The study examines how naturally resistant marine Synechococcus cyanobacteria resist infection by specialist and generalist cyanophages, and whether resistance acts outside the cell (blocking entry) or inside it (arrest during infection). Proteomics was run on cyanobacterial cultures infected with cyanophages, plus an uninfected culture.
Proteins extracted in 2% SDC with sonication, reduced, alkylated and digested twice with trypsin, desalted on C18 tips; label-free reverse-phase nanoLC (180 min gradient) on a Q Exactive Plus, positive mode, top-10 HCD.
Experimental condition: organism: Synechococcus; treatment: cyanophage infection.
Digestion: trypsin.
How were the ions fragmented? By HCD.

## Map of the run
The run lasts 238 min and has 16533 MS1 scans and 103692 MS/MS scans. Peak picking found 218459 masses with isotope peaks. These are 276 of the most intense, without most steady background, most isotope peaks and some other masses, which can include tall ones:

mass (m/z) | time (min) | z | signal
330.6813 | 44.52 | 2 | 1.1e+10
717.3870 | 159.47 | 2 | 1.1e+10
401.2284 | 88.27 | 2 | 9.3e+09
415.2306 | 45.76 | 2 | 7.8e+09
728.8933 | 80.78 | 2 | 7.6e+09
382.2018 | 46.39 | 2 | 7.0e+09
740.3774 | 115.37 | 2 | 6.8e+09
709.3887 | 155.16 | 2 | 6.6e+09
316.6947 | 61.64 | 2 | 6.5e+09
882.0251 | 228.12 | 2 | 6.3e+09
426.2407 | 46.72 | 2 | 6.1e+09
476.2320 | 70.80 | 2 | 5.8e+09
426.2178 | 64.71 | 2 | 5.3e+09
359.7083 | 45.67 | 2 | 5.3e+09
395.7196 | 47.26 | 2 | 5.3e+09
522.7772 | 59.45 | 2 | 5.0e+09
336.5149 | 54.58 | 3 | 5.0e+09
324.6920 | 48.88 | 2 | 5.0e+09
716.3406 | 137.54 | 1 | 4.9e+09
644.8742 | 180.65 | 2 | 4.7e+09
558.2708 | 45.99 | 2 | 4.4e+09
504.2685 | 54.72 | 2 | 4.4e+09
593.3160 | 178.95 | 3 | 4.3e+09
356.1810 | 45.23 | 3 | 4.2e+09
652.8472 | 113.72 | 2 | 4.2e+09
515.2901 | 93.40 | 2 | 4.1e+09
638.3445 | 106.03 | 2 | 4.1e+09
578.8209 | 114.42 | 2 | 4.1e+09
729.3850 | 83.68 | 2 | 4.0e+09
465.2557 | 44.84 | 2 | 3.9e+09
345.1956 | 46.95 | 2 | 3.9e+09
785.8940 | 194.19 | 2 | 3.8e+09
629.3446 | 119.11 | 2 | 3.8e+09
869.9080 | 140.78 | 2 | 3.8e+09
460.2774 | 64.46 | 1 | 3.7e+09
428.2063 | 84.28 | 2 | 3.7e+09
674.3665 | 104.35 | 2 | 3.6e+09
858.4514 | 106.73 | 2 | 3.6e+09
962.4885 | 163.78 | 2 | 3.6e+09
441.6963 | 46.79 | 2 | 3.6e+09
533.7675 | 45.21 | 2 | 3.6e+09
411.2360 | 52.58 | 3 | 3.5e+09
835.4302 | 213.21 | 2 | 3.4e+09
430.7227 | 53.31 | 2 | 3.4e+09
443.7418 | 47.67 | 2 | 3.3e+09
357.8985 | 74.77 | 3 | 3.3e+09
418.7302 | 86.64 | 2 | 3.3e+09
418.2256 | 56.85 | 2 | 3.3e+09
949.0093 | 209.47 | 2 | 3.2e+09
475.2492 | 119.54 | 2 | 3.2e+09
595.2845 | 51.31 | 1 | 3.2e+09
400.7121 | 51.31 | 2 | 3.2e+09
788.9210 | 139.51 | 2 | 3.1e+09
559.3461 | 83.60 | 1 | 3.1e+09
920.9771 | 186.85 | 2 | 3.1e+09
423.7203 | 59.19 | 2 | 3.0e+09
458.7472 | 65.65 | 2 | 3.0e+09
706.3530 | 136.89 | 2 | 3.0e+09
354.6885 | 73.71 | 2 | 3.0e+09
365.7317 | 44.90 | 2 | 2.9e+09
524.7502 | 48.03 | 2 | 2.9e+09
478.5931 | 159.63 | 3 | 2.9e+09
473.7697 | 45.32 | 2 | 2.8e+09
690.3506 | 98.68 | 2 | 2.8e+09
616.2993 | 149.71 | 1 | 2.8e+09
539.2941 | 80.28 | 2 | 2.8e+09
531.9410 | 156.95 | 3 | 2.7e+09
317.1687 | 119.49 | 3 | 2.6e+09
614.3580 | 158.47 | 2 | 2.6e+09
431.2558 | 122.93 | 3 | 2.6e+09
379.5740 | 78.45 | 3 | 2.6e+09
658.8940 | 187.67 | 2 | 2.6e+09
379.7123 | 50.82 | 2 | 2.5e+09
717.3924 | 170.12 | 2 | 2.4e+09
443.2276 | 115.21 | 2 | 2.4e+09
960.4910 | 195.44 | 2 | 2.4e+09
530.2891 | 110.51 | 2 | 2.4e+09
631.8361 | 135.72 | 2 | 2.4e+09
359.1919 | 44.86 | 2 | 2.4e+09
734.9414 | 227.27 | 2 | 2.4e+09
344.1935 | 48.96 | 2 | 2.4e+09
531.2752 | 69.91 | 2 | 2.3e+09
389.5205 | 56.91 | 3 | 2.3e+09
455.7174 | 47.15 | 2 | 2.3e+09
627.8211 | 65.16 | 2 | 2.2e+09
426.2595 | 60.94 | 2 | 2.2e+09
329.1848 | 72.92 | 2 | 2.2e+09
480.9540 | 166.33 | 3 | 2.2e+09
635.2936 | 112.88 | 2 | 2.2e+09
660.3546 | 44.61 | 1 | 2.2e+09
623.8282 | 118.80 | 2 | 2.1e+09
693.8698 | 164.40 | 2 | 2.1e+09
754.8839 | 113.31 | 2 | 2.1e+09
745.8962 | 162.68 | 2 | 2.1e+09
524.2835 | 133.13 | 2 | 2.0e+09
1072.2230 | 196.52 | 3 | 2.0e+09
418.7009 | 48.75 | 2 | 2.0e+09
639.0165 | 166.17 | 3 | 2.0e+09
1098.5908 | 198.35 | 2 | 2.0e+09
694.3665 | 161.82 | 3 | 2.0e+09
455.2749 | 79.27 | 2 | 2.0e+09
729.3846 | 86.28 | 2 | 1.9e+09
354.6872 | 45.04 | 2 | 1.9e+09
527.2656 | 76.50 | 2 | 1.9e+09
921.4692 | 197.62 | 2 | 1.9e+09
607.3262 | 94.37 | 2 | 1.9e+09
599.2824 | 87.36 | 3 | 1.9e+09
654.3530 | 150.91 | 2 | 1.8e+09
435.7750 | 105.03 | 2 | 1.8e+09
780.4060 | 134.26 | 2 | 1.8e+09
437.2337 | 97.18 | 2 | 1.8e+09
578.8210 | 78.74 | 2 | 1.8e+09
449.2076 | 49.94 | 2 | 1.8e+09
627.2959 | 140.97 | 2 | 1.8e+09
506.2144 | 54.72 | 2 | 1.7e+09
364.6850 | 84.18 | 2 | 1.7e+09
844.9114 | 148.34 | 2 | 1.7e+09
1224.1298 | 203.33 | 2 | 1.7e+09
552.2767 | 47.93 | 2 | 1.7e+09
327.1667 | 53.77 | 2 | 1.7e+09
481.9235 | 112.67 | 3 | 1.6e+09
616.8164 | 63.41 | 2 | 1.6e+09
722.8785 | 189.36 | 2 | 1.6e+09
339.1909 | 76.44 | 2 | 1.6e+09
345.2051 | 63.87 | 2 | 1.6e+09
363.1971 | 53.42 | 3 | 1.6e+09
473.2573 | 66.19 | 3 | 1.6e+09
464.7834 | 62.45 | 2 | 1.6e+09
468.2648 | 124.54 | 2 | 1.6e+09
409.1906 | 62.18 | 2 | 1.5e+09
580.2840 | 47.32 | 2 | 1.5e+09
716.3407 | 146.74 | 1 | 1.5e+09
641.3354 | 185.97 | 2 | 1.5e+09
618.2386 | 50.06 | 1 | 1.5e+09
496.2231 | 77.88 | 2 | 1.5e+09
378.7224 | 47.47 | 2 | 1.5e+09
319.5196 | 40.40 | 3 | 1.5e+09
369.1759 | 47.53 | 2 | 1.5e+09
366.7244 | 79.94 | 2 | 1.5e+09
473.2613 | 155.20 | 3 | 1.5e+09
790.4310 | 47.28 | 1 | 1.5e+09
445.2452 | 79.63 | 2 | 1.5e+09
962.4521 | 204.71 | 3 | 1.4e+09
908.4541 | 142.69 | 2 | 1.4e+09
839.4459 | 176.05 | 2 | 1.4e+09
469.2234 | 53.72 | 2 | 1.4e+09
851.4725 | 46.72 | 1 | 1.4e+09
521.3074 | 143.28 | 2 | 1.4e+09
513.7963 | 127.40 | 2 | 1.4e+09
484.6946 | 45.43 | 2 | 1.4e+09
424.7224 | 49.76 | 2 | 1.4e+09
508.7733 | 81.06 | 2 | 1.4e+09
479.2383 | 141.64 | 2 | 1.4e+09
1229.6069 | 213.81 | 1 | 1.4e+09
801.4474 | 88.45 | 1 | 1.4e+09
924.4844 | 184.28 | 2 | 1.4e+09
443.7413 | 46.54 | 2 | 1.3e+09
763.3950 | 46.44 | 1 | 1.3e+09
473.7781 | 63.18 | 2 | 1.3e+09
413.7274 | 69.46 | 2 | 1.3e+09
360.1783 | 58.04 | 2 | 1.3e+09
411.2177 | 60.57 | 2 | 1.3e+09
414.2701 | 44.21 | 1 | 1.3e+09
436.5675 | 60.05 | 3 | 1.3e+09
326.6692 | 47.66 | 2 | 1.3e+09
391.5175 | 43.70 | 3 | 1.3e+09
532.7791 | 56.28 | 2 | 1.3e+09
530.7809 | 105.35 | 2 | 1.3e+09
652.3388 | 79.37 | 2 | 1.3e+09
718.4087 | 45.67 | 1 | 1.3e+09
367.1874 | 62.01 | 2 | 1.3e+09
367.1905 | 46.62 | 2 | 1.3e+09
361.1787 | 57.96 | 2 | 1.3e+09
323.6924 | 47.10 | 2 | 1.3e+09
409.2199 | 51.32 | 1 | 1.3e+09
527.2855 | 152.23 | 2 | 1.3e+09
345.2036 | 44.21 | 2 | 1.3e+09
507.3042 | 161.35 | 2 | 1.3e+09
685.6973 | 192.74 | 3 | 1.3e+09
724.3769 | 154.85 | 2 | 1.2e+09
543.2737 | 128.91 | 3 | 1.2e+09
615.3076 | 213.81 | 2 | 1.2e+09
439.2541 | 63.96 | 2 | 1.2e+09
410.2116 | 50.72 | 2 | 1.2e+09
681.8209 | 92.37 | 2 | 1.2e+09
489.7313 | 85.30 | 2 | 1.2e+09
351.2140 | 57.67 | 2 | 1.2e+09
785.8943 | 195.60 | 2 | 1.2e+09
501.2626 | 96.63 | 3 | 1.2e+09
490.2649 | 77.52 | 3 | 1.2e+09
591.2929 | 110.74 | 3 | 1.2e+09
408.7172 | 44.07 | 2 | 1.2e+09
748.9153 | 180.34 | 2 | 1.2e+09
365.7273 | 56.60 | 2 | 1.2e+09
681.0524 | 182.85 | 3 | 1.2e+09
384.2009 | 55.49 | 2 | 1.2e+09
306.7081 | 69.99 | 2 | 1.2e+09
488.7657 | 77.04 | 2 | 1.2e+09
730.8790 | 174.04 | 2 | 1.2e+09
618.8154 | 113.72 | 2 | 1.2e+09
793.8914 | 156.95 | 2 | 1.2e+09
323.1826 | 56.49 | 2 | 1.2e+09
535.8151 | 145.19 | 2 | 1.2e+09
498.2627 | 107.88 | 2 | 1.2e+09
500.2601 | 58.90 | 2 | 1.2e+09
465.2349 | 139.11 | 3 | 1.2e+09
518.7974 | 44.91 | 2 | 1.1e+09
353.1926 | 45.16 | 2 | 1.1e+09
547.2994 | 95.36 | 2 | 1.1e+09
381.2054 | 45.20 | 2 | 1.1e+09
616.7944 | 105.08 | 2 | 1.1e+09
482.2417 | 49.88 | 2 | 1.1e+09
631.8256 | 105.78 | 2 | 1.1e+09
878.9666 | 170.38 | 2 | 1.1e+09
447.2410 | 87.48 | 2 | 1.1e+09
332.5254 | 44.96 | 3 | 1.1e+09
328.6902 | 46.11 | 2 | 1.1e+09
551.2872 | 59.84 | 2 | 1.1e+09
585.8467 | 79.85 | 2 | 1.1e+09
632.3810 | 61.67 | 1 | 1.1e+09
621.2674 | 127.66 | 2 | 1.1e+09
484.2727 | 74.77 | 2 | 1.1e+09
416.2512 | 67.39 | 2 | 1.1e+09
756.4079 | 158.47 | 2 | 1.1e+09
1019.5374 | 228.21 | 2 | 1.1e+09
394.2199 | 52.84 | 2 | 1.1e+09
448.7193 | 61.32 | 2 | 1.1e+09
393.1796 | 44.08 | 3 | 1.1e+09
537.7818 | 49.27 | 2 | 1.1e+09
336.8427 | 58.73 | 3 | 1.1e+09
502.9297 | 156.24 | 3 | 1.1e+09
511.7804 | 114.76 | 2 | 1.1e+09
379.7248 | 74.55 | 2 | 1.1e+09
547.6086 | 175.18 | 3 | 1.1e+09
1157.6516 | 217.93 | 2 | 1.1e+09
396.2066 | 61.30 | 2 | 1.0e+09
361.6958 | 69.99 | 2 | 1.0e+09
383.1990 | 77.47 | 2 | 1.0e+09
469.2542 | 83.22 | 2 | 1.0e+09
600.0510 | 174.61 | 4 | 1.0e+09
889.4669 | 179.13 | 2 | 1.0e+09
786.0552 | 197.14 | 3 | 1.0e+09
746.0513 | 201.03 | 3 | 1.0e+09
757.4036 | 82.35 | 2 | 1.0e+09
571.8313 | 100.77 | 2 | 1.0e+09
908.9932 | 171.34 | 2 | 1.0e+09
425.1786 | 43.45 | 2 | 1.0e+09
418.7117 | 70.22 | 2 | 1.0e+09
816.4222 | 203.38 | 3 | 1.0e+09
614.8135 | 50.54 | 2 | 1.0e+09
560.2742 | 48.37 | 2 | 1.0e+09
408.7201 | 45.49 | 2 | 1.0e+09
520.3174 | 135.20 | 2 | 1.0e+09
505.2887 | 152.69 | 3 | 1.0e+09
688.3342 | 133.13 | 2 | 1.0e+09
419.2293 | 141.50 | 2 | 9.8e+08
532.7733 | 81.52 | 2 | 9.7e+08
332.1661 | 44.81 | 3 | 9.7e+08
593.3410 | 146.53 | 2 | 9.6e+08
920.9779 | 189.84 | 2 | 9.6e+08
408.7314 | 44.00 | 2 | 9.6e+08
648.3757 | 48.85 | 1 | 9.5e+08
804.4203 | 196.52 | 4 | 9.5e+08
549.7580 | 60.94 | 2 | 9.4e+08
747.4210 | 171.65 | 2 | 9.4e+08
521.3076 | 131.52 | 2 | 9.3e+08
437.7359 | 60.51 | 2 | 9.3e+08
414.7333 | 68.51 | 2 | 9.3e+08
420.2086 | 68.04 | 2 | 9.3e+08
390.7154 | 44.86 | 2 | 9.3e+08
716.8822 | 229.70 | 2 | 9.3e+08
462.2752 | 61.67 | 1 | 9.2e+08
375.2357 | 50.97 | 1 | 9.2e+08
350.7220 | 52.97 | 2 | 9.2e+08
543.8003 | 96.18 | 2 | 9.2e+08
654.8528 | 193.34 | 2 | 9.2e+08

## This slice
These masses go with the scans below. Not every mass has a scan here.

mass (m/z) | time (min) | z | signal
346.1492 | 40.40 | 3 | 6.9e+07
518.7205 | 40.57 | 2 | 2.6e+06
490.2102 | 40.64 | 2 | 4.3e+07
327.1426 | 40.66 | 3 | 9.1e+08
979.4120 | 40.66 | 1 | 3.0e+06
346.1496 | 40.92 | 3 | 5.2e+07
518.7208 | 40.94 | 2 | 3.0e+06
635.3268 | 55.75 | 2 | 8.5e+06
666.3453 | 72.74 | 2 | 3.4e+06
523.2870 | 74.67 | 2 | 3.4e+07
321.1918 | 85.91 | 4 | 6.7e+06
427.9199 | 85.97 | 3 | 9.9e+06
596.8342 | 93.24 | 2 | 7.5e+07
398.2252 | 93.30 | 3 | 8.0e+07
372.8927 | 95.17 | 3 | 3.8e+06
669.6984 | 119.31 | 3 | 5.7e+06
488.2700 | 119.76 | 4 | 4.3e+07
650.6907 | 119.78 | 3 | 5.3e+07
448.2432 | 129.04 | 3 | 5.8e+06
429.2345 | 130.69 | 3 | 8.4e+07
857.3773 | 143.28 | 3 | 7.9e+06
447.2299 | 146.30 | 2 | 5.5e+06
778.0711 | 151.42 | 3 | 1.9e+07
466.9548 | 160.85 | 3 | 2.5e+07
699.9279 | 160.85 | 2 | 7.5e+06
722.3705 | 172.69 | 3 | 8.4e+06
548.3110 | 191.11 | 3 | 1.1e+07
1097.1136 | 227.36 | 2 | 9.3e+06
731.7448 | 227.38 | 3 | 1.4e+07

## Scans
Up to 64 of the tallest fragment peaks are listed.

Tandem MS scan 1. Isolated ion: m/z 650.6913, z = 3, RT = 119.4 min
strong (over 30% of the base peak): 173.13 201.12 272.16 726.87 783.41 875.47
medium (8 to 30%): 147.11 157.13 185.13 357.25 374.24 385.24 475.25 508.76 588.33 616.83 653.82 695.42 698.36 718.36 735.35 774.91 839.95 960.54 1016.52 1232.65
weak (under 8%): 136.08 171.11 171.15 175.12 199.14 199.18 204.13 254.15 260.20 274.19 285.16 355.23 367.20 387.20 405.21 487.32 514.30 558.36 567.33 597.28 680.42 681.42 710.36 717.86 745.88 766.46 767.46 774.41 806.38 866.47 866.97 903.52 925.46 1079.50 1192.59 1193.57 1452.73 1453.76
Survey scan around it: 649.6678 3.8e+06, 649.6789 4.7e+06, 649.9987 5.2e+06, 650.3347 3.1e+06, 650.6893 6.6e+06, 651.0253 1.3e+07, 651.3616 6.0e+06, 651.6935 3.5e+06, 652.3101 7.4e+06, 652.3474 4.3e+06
Match: TVAIIGYGSQGHAHALNLK - 99%
Peak annotations:
136.08  immonium Y
147.11  y1
157.13  internal-AI-CO
171.11  internal-VA
173.13  a2
185.13  internal-AI
201.12  b2
254.15  b3-H2O
260.20  y2
272.16  b3
355.23  internal-AIIG
357.25  a4
374.24  y3
385.24  b4
487.32  y4
558.36  y5
616.83  y12++
695.42  y6
698.36  y13++
717.86  y14-H2O++
718.36  y14-NH3++
726.87  y14++
766.46  y7
774.41  y15-H2O++
774.91  y15-H2O++ M+1
783.41  y15++
839.95  y16++
866.47  y17-H2O++
866.97  y17-H2O++ M+1
875.47  y17++
903.52  y8
960.54  y9
1232.65  y12
1452.73  y14

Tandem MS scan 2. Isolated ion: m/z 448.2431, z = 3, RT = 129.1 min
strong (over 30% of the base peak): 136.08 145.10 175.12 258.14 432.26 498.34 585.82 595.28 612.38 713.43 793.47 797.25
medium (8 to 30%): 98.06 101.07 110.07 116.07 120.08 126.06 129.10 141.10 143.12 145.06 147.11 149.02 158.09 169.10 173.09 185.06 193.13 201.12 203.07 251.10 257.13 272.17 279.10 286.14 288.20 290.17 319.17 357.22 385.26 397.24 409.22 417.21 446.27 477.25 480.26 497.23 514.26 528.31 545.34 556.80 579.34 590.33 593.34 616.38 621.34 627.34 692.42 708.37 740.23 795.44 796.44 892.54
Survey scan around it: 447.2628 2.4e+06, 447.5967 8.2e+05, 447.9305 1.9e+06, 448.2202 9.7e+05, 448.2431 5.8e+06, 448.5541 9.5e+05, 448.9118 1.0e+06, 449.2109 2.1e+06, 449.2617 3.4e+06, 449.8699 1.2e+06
Match: TADYVTLH(cam)IPR - 90%
Peak annotations:
110.07  immonium H
136.08  immonium Y
145.10  a2
158.09  y1-NH3
173.09  b2
175.12  y1
193.13  y3++
272.17  y2
290.17  y4++
385.26  y3
397.24  y6++
409.22  internal-TLH(cam)
528.31  y8++
579.34  y4
585.82  y9++
621.34  y10++
692.42  y5
793.47  y6
892.54  y7

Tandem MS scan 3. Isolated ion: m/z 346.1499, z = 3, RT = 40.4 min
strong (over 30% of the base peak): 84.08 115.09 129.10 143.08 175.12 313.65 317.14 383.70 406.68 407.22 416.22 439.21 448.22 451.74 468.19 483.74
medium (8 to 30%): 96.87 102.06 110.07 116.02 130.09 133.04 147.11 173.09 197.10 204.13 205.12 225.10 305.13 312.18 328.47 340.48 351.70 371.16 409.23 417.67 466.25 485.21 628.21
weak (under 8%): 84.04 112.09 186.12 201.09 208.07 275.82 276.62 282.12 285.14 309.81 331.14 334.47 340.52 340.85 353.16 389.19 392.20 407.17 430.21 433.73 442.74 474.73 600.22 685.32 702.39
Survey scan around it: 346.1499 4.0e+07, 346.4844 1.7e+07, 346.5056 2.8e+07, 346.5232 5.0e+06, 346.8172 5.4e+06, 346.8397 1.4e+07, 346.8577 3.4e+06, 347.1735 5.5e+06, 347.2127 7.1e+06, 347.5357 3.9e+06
Match: SHAD(cam)C(cam)PHR - 75%
Peak annotations:
110.07  immonium H
112.09  immonium R-NH3
133.04  immonium C(cam)
175.12  y1
197.10  a2
205.12  y3++
225.10  b2
276.62  y4-NH3++
285.14  y4++
312.18  y2
317.14  y7+++
340.48  p-NH3+++
371.16  y5++
392.20  y3-NH3
406.68  y6++
409.23  y3
468.19  b4
600.22  a5
628.21  b5

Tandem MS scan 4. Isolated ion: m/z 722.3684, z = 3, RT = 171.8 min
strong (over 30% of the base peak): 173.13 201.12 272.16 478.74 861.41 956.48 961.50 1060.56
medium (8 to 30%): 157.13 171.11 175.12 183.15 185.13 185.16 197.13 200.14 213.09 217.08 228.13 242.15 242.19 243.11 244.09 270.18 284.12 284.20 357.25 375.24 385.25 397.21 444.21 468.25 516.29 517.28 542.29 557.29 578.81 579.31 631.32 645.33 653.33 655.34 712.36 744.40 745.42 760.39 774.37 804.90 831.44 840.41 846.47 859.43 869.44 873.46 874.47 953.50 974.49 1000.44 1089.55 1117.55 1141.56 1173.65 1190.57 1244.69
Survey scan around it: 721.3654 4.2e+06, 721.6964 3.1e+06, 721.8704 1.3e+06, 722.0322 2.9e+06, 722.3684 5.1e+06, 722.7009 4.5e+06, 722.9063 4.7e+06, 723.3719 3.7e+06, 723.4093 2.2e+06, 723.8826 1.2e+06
Match: SLDQLPADLAGQPDLDAAAQR - 99%
Peak annotations:
173.13  a2
175.12  y1
201.12  b2
242.15  internal-LAG
397.21  internal-LPAD
444.21  b4
468.25  internal-PADLA
478.74  y9++
516.29  y5
557.29  b5
631.32  y6
744.40  y7
804.90  y16++
840.41  b8
859.43  y8
953.50  b9
956.48  y9
1141.56  y11
Probable second peptide in the scan: SIALVDTGEALSLR, 2+, precursor 722.91. Ions: b3 272.16, y3 375.24, b4 385.25, y7 745.42, y8 846.47, y9 961.50, y10 1060.56, y11 1173.65, y12 1244.69

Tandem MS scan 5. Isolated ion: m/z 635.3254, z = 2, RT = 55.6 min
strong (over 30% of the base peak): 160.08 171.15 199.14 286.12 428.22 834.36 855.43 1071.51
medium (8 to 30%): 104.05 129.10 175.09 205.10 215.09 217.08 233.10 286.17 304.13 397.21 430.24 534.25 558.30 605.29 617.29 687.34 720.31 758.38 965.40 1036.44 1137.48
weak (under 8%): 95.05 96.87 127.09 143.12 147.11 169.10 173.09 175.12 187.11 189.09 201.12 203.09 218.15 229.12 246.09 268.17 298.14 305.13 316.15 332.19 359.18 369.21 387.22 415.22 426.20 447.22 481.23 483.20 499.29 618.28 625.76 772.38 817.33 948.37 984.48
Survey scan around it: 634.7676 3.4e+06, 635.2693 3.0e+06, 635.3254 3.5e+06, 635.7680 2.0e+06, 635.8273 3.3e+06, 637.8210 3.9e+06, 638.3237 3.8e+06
Match: VVSEPAEQPASR - 99%
Peak annotations:
169.10  internal-PA
171.15  a2
175.12  y1
187.11  internal-VS
189.09  internal-SE-CO
199.14  b2
217.08  internal-SE
268.17  b3-H2O
286.17  b3
298.14  internal-EPA
316.15  internal-VSE
387.22  a4
397.21  b4-H2O
415.22  b4
426.20  internal-PAEQ
428.22  y8++
430.24  y4
558.30  y5
687.34  y6
758.38  y7
855.43  y8
984.48  y9
1071.51  y10

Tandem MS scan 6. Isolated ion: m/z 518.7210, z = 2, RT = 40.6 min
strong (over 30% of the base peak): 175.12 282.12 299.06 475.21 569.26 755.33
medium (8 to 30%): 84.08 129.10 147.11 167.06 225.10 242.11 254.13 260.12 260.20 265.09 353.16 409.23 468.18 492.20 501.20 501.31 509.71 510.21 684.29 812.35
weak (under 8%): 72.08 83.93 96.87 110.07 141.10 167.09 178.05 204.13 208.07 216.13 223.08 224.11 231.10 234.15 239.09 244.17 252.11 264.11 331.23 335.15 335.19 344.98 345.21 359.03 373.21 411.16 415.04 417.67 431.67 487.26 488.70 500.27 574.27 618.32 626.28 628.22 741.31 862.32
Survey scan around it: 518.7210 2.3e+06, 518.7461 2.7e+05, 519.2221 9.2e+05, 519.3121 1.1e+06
Match: SH(cam)ADC(cam)PHR - 70%
Peak annotations:
110.07  immonium H
175.12  y1
254.13  a2
264.11  b2-H2O
282.12  b2
335.15  b3-H2O
353.16  b3
409.23  y3
431.67  b7++
468.18  b4
475.21  y7++
509.71  p-H2O++
510.21  p-NH3++
569.26  y4
628.22  b5
684.29  y5
755.33  y6
862.32  b7

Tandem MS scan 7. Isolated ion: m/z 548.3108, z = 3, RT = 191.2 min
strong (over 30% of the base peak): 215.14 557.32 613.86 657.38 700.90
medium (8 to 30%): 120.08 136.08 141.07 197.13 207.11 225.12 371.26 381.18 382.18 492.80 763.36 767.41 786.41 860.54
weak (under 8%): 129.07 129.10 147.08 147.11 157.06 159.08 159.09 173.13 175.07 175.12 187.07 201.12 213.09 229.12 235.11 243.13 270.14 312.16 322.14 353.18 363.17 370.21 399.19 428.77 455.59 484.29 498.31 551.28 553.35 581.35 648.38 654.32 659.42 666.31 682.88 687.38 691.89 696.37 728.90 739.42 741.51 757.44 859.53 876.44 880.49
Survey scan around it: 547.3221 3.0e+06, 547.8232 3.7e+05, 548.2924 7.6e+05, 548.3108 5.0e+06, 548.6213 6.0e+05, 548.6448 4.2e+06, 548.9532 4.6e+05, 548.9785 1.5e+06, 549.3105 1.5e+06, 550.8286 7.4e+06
Match: ELSSLEQDLLALRR - 99%
Peak annotations:
147.08  internal-SS-CO
157.06  internal-SS-H2O
173.13  internal-LS-CO
175.07  internal-SS
175.12  y1
201.12  internal-LS
215.14  a2
225.12  b2-H2O
229.12  internal-DL
243.13  b2
312.16  b3-H2O
371.26  y6++
399.19  b4-H2O
428.77  y7++
484.29  y8-NH3++
492.80  y8++
498.31  y4-NH3
557.32  y9++
613.86  y10++
648.38  y11-H2O++
657.38  y11++
691.89  y12-H2O++
700.90  y12++
741.51  y6
757.44  y13++

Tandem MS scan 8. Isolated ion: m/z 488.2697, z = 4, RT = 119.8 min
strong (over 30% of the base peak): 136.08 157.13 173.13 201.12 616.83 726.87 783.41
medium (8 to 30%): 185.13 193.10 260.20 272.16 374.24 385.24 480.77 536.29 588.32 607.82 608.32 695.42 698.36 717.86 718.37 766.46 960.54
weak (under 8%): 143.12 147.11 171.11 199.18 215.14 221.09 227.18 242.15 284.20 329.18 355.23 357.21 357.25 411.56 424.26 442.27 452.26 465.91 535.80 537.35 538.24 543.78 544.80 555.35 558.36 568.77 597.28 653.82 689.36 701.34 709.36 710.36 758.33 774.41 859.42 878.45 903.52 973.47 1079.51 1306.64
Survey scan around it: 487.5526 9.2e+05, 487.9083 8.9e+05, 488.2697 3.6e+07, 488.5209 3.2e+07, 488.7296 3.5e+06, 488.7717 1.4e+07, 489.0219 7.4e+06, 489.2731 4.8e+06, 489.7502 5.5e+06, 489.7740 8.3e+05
Same neutral mass as scan 1, in a different charge state and at about the same time. Shared peaks include that scan's y6, y7, y8, y9, y12++, y13++, y14++ and y15++.
Match: TVAIIGYGSQGHAHALNLK - 99%
Peak annotations:
136.08  immonium Y
143.12  internal-VA-CO
147.11  y1
157.13  internal-AI-CO
171.11  internal-VA
173.13  a2
185.13  internal-AI
193.10  internal-GY-CO
199.18  internal-II-CO
201.12  b2
221.09  internal-GY
227.18  internal-II
260.20  y2
272.16  b3
284.20  internal-VAI
355.23  internal-AIIG
357.21  y3-NH3
357.25  a4
374.24  y3
385.24  b4
411.56  y12+++
452.26  y8++
465.91  y13+++
480.77  y9++
536.29  y10-NH3++
544.80  y10++
555.35  b6
558.36  y5
588.32  y11++
607.82  y12-H2O++
608.32  y12-NH3++
616.83  y12++
689.36  y13-H2O++
695.42  y6
698.36  y13++
717.86  y14-H2O++
718.37  y14-H2O++ M+1
726.87  y14++
766.46  y7
774.41  y15-H2O++
783.41  y15++
903.52  y8
960.54  y9

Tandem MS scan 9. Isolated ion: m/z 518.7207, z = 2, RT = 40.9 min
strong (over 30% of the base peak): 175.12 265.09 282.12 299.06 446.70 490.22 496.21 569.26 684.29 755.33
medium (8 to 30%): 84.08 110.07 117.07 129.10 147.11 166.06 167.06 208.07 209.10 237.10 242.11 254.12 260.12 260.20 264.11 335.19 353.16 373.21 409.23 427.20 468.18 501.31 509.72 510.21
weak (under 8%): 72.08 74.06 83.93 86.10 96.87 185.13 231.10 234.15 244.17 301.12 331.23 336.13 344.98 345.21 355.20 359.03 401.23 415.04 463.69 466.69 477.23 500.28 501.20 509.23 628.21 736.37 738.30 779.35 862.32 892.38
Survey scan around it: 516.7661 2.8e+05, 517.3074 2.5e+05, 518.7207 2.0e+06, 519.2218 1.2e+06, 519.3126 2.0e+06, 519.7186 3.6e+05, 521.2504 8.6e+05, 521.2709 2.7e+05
Match: (cam)-SHADC(cam)PHR - 80%
Peak annotations:
110.07  immonium H
117.07  a1
175.12  y1
209.10  internal-HA
254.12  a2
264.11  b2-H2O
282.12  b2
353.16  b3
409.23  y3
446.70  y7++
468.18  b4
509.72  p-H2O++
510.21  p-NH3++
569.26  y4
628.21  b5
684.29  y5
738.30  y6-NH3
755.33  y6
862.32  b7
892.38  y7

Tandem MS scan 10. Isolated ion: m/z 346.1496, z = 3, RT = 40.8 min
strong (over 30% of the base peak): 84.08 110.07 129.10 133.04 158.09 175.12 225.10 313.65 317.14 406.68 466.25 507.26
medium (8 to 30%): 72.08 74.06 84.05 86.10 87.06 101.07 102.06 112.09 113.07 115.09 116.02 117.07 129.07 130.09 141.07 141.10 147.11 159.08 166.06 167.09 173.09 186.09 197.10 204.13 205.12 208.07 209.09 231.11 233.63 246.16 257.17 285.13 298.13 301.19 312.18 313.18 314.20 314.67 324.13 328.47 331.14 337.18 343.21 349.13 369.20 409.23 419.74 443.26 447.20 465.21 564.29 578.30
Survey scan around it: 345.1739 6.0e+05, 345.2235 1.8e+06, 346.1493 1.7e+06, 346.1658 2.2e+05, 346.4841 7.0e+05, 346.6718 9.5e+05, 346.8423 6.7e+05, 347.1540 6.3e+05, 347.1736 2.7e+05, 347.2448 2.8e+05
Match: SHADC(cam)PH(cam)R - 60%
Peak annotations:
110.07  immonium H
112.09  immonium R-NH3
133.04  immonium C(cam)
158.09  y1-NH3
175.12  y1
197.10  a2
225.10  b2
233.63  y3++
313.65  y4++
317.14  y7+++
324.13  internal-HAD
369.20  y2
406.68  y6++
466.25  y3

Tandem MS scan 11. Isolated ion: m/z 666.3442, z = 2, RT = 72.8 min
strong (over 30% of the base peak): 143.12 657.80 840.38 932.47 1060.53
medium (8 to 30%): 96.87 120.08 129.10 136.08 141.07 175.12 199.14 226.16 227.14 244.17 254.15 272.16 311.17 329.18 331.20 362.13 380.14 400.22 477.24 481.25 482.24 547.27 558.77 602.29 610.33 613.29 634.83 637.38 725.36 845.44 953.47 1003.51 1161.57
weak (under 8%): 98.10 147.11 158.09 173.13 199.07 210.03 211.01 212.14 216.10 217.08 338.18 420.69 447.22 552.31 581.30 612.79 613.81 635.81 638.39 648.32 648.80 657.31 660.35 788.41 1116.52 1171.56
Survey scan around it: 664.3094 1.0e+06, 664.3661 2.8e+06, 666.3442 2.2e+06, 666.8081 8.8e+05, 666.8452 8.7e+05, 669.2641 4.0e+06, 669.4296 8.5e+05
Match: GLTGASGGAITDSPK - 99%
Peak annotations:
129.10  y1-H2O
143.12  a2
147.11  y1
199.07  internal-TD-H2O
216.10  internal-GAS
217.08  internal-TD
226.16  y2-H2O
227.14  y2-NH3
244.17  y2
254.15  b3-H2O
272.16  b3
311.17  b4-H2O
329.18  b4
331.20  y3
400.22  b5
547.27  y5
581.30  y13++
660.35  y6
788.41  y8
845.44  y9
932.47  y10
1003.51  y11
1060.53  y12
1161.57  y13

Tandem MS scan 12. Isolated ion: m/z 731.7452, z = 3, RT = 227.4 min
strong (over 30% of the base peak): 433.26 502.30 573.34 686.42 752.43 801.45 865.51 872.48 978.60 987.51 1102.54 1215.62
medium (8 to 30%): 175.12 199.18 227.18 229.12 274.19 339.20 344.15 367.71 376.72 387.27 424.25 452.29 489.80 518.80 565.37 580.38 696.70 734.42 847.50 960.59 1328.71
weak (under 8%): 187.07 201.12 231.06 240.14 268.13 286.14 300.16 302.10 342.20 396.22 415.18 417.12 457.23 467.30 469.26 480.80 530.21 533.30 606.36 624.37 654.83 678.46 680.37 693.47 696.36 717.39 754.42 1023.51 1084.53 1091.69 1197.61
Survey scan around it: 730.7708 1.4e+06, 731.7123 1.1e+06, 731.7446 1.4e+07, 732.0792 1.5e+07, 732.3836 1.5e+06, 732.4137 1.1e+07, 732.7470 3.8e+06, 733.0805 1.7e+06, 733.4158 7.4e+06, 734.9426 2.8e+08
Match: EGVKPLQLLLDDADLADLVR - 99%
Peak annotations:
175.12  y1
187.07  b2
199.18  internal-LL-CO
201.12  internal-LD-CO
227.18  internal-LL
229.12  internal-LD
231.06  internal-DD
268.13  b3-H2O
274.19  y2
286.14  b3
300.16  internal-ADL
302.10  internal-DDA
339.20  internal-PLQ
342.20  internal-LLD
344.15  internal-LDD
367.71  b7-H2O++
376.72  b7++
387.27  y3
396.22  b4-H2O
415.18  internal-LDDA
417.12  internal-DDAD
424.25  b8-H2O++
433.26  b8++
452.29  internal-PLQL
457.23  internal-LLDD
467.30  internal-KPLQ
480.80  b9-H2O++
489.80  b9++
502.30  y4
565.37  internal-PLQLL
573.34  y5
606.36  b6-H2O
624.37  b6
678.46  internal-PLQLLL
686.42  y6
734.42  b7-H2O
752.43  b7
801.45  y7
847.50  b8-H2O
865.51  b8
872.48  y8
960.59  b9-H2O
978.60  b9
987.51  y9
1084.53  y10-H2O
1091.69  b10
1102.54  y10
1197.61  y11-H2O
1215.62  y11
1328.71  y12

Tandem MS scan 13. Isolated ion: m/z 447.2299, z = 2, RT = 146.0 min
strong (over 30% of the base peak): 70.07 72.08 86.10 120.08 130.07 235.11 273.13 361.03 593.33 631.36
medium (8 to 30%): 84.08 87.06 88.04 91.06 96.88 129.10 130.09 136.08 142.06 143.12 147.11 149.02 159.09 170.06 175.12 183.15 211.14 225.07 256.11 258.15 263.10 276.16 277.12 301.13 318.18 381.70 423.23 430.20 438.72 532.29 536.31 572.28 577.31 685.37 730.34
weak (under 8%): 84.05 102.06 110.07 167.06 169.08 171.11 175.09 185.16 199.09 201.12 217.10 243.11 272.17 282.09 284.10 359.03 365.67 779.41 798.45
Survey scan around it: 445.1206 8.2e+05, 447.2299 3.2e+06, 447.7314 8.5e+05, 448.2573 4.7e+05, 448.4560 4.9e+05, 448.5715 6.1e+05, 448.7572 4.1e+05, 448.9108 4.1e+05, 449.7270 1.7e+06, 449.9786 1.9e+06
Match: NWGIFEK - 99%
Peak annotations:
84.05  immonium E-H2O
84.08  immonium K-NH3
86.10  immonium L/I
87.06  a1
102.06  immonium E
120.08  immonium F
129.10  y1-H2O
130.09  y1-NH3
143.12  internal-GI-CO
147.11  y1
159.09  immonium W
171.11  internal-GI
258.15  y2-H2O
273.13  a2
276.16  y2
277.12  internal-FE
284.10  b2-NH3
301.13  b2
318.18  internal-GIF
381.70  y6-NH3++
423.23  y3
438.72  p-NH3++
536.31  y4
593.33  y5
779.41  y6

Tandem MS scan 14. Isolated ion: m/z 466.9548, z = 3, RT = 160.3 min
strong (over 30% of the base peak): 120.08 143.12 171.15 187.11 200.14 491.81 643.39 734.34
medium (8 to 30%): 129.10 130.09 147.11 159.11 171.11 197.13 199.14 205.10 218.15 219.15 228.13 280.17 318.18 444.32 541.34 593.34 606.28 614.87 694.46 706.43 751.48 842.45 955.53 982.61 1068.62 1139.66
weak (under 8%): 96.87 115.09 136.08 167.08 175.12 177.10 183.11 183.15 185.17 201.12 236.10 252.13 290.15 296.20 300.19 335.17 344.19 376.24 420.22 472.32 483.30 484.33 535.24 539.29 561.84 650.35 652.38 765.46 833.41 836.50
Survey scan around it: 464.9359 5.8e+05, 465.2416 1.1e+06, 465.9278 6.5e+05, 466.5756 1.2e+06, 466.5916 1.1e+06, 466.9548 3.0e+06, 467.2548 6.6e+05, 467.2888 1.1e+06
Match: LGFVPLRGDILAK - 99%
Peak annotations:
120.08  immonium F
129.10  y1-H2O
130.09  y1-NH3
143.12  a2
147.11  y1
171.11  b2
177.10  internal-GF-CO
197.13  internal-VP
200.14  y2-H2O
201.12  y2-NH3
205.10  internal-GF
218.15  y2
318.18  b3
344.19  internal-FVP
444.32  y4
483.30  y9-NH3++
491.81  y9++
539.29  internal-PLRGD
541.34  y10++
614.87  y11++
643.39  y12++
652.38  internal-PLRGDI
955.53  b9
982.61  y9
1068.62  b10

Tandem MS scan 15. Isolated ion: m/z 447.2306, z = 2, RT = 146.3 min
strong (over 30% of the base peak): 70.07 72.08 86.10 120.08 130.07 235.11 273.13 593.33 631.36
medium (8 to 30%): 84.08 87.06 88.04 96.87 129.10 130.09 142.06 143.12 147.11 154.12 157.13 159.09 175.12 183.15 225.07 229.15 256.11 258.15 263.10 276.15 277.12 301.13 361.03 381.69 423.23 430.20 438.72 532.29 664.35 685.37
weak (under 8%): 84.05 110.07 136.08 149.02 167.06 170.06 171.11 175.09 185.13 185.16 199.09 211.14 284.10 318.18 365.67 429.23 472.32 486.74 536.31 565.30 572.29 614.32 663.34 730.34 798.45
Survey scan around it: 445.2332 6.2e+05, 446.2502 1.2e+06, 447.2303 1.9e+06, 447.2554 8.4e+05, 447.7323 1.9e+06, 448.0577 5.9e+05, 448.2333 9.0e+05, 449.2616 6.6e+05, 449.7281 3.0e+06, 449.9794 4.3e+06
The same precursor as scan 13 and at about the same time. The peaks in common include scan 13's b2, y1, y2, y3, y4 and y5.
Match: NWGIFEK - 99%
Peak annotations:
84.05  immonium E-H2O
84.08  immonium K-NH3
86.10  immonium L/I
87.06  a1
120.08  immonium F
129.10  y1-H2O
130.09  y1-NH3
147.11  y1
159.09  immonium W
258.15  y2-H2O
273.13  a2
276.15  y2
284.10  b2-NH3
301.13  b2
318.18  internal-GIF
381.69  y6-NH3++
423.23  y3
438.72  p-NH3++
536.31  y4
593.33  y5

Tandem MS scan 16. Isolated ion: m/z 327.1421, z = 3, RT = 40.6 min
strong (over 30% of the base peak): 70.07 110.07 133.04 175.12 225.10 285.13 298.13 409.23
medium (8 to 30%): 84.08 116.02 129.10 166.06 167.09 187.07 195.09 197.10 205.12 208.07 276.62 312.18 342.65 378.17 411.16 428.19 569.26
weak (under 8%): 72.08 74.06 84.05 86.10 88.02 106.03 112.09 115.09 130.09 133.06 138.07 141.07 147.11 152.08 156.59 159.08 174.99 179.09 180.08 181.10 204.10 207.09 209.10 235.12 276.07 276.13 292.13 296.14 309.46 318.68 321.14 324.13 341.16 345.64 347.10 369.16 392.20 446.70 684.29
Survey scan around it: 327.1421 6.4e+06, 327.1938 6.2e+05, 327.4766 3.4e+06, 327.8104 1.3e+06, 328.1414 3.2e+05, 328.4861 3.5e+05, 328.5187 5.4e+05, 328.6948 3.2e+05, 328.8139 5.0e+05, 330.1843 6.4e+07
Match: SHADC(cam)PHR - 90%
Peak annotations:
70.07  immonium P
110.07  immonium H
112.09  immonium R-NH3
133.04  immonium C(cam)
156.59  y2++
159.08  internal-AD-CO
175.12  y1
187.07  internal-AD
197.10  a2
205.12  y3++
207.09  b2-H2O
209.10  internal-HA
225.10  b2
235.12  internal-PH
276.07  internal-DC(cam)
276.62  y4-NH3++
285.13  y4++
296.14  b3
298.13  y7+++
312.18  y2
321.14  p-H2O+++
324.13  internal-HAD
342.65  y5++
347.10  internal-ADC(cam)
369.16  y6-H2O++
378.17  y6++
392.20  y3-NH3
409.23  y3
411.16  b4
446.70  y7++
569.26  y4
684.29  y5

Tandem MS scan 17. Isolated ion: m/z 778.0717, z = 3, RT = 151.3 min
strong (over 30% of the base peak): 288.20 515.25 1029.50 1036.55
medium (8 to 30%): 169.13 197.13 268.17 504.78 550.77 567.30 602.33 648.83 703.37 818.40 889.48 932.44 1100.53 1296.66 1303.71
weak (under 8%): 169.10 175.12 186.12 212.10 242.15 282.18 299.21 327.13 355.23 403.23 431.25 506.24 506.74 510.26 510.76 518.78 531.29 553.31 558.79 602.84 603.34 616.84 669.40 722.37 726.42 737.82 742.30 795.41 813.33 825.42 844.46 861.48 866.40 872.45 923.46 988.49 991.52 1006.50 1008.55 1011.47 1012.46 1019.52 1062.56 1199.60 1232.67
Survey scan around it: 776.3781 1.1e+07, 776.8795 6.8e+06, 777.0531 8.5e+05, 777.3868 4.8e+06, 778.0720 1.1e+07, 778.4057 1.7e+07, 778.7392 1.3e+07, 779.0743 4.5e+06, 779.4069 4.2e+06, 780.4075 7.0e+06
Match: IQLK(cam)EGYFPVAPNDTAQDIR - 60% / IQLKE(cam)GYFPVAPNDTAQDIR - 15%
The fragments leave the site open.
Peak annotations, assuming the first:
169.10  internal-AP
169.13  internal-PV-CO
175.12  y1
197.13  internal-PV
212.10  internal-PN
242.15  b2
268.17  internal-PVA
288.20  y2
299.21  internal-LK(cam)
327.13  internal-PND
355.23  b3
403.23  y3
506.24  y9-H2O++
506.74  y9-NH3++
510.26  b8-NH3++
515.25  y9++
518.78  b8++
531.29  y4
550.77  y10++
558.79  b9-NH3++
567.30  b9++
602.33  y5
616.84  b10++
648.83  y12++
669.40  b5
703.37  y6
726.42  b6
818.40  y7
861.48  a7
872.45  b7-NH3
889.48  b7
932.44  y8
1008.55  a8
1012.46  y9-NH3
1019.52  b8-NH3
1029.50  y9
1036.55  b8
1100.53  y10
1199.60  y11
1232.67  b10
1296.66  y12
1303.71  b11

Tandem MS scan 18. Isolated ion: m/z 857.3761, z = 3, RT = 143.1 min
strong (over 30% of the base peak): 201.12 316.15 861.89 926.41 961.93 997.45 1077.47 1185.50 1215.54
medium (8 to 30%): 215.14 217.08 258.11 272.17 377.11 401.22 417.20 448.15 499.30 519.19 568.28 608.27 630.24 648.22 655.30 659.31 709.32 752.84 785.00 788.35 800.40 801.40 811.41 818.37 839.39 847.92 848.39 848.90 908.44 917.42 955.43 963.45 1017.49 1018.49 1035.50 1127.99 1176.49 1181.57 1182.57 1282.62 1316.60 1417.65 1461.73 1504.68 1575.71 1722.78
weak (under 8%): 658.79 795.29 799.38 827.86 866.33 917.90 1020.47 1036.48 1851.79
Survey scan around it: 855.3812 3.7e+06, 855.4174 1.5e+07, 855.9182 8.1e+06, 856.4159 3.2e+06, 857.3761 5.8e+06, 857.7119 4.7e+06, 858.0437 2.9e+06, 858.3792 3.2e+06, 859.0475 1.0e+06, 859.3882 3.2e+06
Match: TVDTC(cam)AAEFASTTPYHYSTYER - 99%
Peak annotations:
201.12  b2
217.08  internal-DT
316.15  b3
377.11  internal-DTC(cam)
417.20  b4
448.15  internal-DTC(cam)A
568.28  y4
608.27  y9++
655.30  y5
658.79  y10++
709.32  y11++
752.84  y12++
788.35  y13++
818.37  y6
861.89  y14++
917.42  y15-H2O++
917.90  y15-NH3++
926.41  y15++
955.43  y7
961.93  y16++
997.45  y17++
1077.47  y18++
1127.99  y19++
1176.49  y20-H2O++
1185.50  y20++
1215.54  y9
1316.60  y10
1417.65  y11
1504.68  y12
1575.71  y13
1722.78  y14

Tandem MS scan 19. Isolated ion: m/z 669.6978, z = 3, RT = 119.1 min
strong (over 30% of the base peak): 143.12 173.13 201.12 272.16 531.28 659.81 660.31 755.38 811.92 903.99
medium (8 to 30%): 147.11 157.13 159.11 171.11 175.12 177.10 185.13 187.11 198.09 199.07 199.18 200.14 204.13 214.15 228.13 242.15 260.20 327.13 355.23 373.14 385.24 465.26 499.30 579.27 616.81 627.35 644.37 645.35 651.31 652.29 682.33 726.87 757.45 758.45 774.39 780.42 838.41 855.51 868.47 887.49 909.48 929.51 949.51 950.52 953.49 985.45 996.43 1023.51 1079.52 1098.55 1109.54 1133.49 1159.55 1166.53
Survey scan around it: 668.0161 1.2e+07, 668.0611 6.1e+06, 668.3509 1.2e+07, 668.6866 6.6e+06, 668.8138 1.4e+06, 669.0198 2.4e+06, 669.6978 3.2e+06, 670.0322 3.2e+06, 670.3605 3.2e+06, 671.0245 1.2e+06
Match: TVAIIGYGSQGH(cam)AHALNLK - 15% / TVAIIGYGSQGHAH(cam)ALNLK - 15% / TVAIIGYGSQGHAHALNLK(cam) - 5%
The fragments leave the site open.
Peak annotations, assuming the first:
147.11  y1
173.13  a2
201.12  b2
260.20  y2
272.16  b3
355.23  internal-AIIG
385.24  b4
726.87  y13++
755.38  y14++
811.92  y15++
868.47  y16++
903.99  y17++

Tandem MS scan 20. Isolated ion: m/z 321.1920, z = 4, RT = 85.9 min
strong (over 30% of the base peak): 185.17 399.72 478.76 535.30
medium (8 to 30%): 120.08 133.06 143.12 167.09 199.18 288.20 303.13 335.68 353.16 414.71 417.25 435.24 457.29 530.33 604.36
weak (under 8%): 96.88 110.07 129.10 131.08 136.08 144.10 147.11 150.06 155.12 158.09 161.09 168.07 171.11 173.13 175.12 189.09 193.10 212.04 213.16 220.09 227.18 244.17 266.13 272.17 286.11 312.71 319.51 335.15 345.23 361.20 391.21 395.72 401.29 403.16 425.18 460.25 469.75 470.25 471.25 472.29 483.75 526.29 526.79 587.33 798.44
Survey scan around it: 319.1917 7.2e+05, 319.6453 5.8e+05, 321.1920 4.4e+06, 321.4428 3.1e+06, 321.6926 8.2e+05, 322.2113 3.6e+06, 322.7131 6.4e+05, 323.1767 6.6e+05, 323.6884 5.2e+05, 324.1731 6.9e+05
Match: VILSAH(cam)FGRPK - 90%
Peak annotations:
110.07  immonium H
120.08  immonium F
129.10  y1-H2O
147.11  y1
185.17  a2
199.18  internal-IL-CO
213.16  b2
227.18  internal-IL
244.17  y2
266.13  internal-AH(cam)
319.51  y8+++
335.15  internal-SAH(cam)-H2O
353.16  internal-SAH(cam)
361.20  internal-FGR
391.21  y6-NH3++
399.72  y6++
435.24  y7++
457.29  y4
469.75  y8-H2O++
470.25  y8-NH3++
478.76  y8++
526.29  y9-H2O++
526.79  y9-NH3++
535.30  y9++
587.33  y5-NH3
604.36  y5
798.44  y6

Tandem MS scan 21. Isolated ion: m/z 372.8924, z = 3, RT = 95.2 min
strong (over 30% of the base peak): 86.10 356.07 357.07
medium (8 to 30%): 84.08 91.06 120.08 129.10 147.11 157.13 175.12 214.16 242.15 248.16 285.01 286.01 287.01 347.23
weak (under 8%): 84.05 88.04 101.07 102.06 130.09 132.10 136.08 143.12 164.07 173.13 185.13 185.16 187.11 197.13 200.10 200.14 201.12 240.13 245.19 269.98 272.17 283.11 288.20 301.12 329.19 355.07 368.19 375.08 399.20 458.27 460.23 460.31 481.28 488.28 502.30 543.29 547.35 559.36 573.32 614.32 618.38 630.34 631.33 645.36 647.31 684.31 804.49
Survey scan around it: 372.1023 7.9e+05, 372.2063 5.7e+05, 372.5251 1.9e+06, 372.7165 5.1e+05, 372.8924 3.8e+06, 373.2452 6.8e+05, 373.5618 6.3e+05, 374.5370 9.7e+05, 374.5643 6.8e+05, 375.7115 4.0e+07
Match: EKGALASLVTK - 99%
Peak annotations:
84.05  immonium E-H2O
84.08  immonium K-NH3
86.10  immonium L/I
102.06  a1
129.10  y1-H2O
130.09  y1-NH3
147.11  y1
240.13  b2-H2O
242.15  internal-GAL
248.16  y2
347.23  y3
368.19  b4-H2O
460.31  y4
481.28  b5-H2O
547.35  y5
618.38  y6

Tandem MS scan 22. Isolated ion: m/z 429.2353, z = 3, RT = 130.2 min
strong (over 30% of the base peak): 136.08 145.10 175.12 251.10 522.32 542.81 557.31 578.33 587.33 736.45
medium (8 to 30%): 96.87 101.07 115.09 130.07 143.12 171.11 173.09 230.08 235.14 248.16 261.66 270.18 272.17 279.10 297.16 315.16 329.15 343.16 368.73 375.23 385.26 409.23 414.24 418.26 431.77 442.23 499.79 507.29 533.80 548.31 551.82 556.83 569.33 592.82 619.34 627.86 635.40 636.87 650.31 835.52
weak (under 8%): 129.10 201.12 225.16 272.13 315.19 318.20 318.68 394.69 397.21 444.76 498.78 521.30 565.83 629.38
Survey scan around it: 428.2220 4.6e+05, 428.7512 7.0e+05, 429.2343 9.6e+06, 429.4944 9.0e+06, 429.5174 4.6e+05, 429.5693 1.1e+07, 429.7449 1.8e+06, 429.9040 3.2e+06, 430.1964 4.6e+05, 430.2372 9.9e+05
Relative to scan 2, the neutral mass is about 57.02 Da lighter. Recurring here: scan 2's b2, y1, y2 and y3. Shifted by that mass, divided by the ion's charge: that scan's y4 to 522.32, y4++ to 261.66, y5 to 635.40, y6 to 736.45, y6++ to 368.73.
Match: TADYVTLHIPR - 99%
Peak annotations:
136.08  immonium Y
145.10  a2
173.09  b2
175.12  y1
201.12  internal-VT
251.10  internal-DY-CO
261.66  y4++
272.17  y2
279.10  internal-DY
318.20  y5++
368.73  y6++
385.26  y3
418.26  y7++
499.79  y8++
522.32  y4
557.31  y9++
592.82  y10++
635.40  y5
736.45  y6
835.52  y7

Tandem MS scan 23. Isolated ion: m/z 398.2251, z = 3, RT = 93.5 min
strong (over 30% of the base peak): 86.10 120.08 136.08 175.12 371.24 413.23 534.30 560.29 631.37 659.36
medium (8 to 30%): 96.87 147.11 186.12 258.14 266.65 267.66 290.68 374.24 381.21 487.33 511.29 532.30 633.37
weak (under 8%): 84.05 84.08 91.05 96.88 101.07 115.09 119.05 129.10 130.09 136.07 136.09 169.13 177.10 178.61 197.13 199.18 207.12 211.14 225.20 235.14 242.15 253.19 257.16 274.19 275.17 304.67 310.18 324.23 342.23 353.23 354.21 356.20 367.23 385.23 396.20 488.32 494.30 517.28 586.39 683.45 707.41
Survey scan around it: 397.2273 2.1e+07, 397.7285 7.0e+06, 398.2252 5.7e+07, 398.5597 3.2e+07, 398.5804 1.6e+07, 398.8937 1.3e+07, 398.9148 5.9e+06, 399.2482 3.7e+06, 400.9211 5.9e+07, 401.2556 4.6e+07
Match: RAQGFVYPVR - 99%
Peak annotations:
84.05  immonium Q-NH3
101.07  immonium Q
120.08  immonium F
136.08  immonium Y
169.13  internal-PV-CO
175.12  y1
178.61  b3++
186.12  y3++
197.13  internal-PV
207.12  b4++
257.16  y2-NH3
267.66  y4++
274.19  y2
353.23  y3-H2O
354.21  y3-NH3
356.20  b3
371.24  y3
385.23  a4
396.20  b4-NH3
413.23  b4
517.28  y4-NH3
532.30  a5
534.30  y4
560.29  b5
631.37  a6
633.37  y5
659.36  b6

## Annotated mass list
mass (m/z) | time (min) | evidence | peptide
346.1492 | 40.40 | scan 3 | SHAD(cam)C(cam)PHR (uncertain)
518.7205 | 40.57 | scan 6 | SH(cam)ADC(cam)PHR (uncertain)
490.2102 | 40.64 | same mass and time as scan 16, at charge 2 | SHADC(cam)PHR
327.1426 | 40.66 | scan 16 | SHADC(cam)PHR
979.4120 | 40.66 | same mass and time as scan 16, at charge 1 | SHADC(cam)PHR
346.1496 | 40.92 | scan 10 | SHADC(cam)PH(cam)R (uncertain)
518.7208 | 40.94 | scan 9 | (cam)-SHADC(cam)PHR (uncertain)
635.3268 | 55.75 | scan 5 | VVSEPAEQPASR
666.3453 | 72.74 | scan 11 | GLTGASGGAITDSPK
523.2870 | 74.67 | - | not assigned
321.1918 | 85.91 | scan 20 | VILSAH(cam)FGRPK
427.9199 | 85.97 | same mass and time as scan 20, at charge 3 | VILSAH(cam)FGRPK
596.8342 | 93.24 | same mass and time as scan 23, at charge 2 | RAQGFVYPVR
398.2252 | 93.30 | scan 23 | RAQGFVYPVR
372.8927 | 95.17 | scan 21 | EKGALASLVTK
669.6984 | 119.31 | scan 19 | TVAIIGYGSQGH(cam)AHALNLK (only a guess)
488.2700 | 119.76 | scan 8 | TVAIIGYGSQGHAHALNLK
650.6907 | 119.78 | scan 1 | TVAIIGYGSQGHAHALNLK
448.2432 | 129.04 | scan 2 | TADYVTLH(cam)IPR
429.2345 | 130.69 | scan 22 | TADYVTLHIPR
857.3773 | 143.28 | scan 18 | TVDTC(cam)AAEFASTTPYHYSTYER
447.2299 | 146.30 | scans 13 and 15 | NWGIFEK
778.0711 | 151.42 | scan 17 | IQLK(cam)EGYFPVAPNDTAQDIR (uncertain)
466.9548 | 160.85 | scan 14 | LGFVPLRGDILAK
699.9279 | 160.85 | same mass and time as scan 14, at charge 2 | LGFVPLRGDILAK
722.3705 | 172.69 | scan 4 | SLDQLPADLAGQPDLDAAAQR
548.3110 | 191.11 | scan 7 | ELSSLEQDLLALRR
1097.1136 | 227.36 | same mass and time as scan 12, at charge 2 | EGVKPLQLLLDDADLADLVR
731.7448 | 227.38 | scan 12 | EGVKPLQLLLDDADLADLVR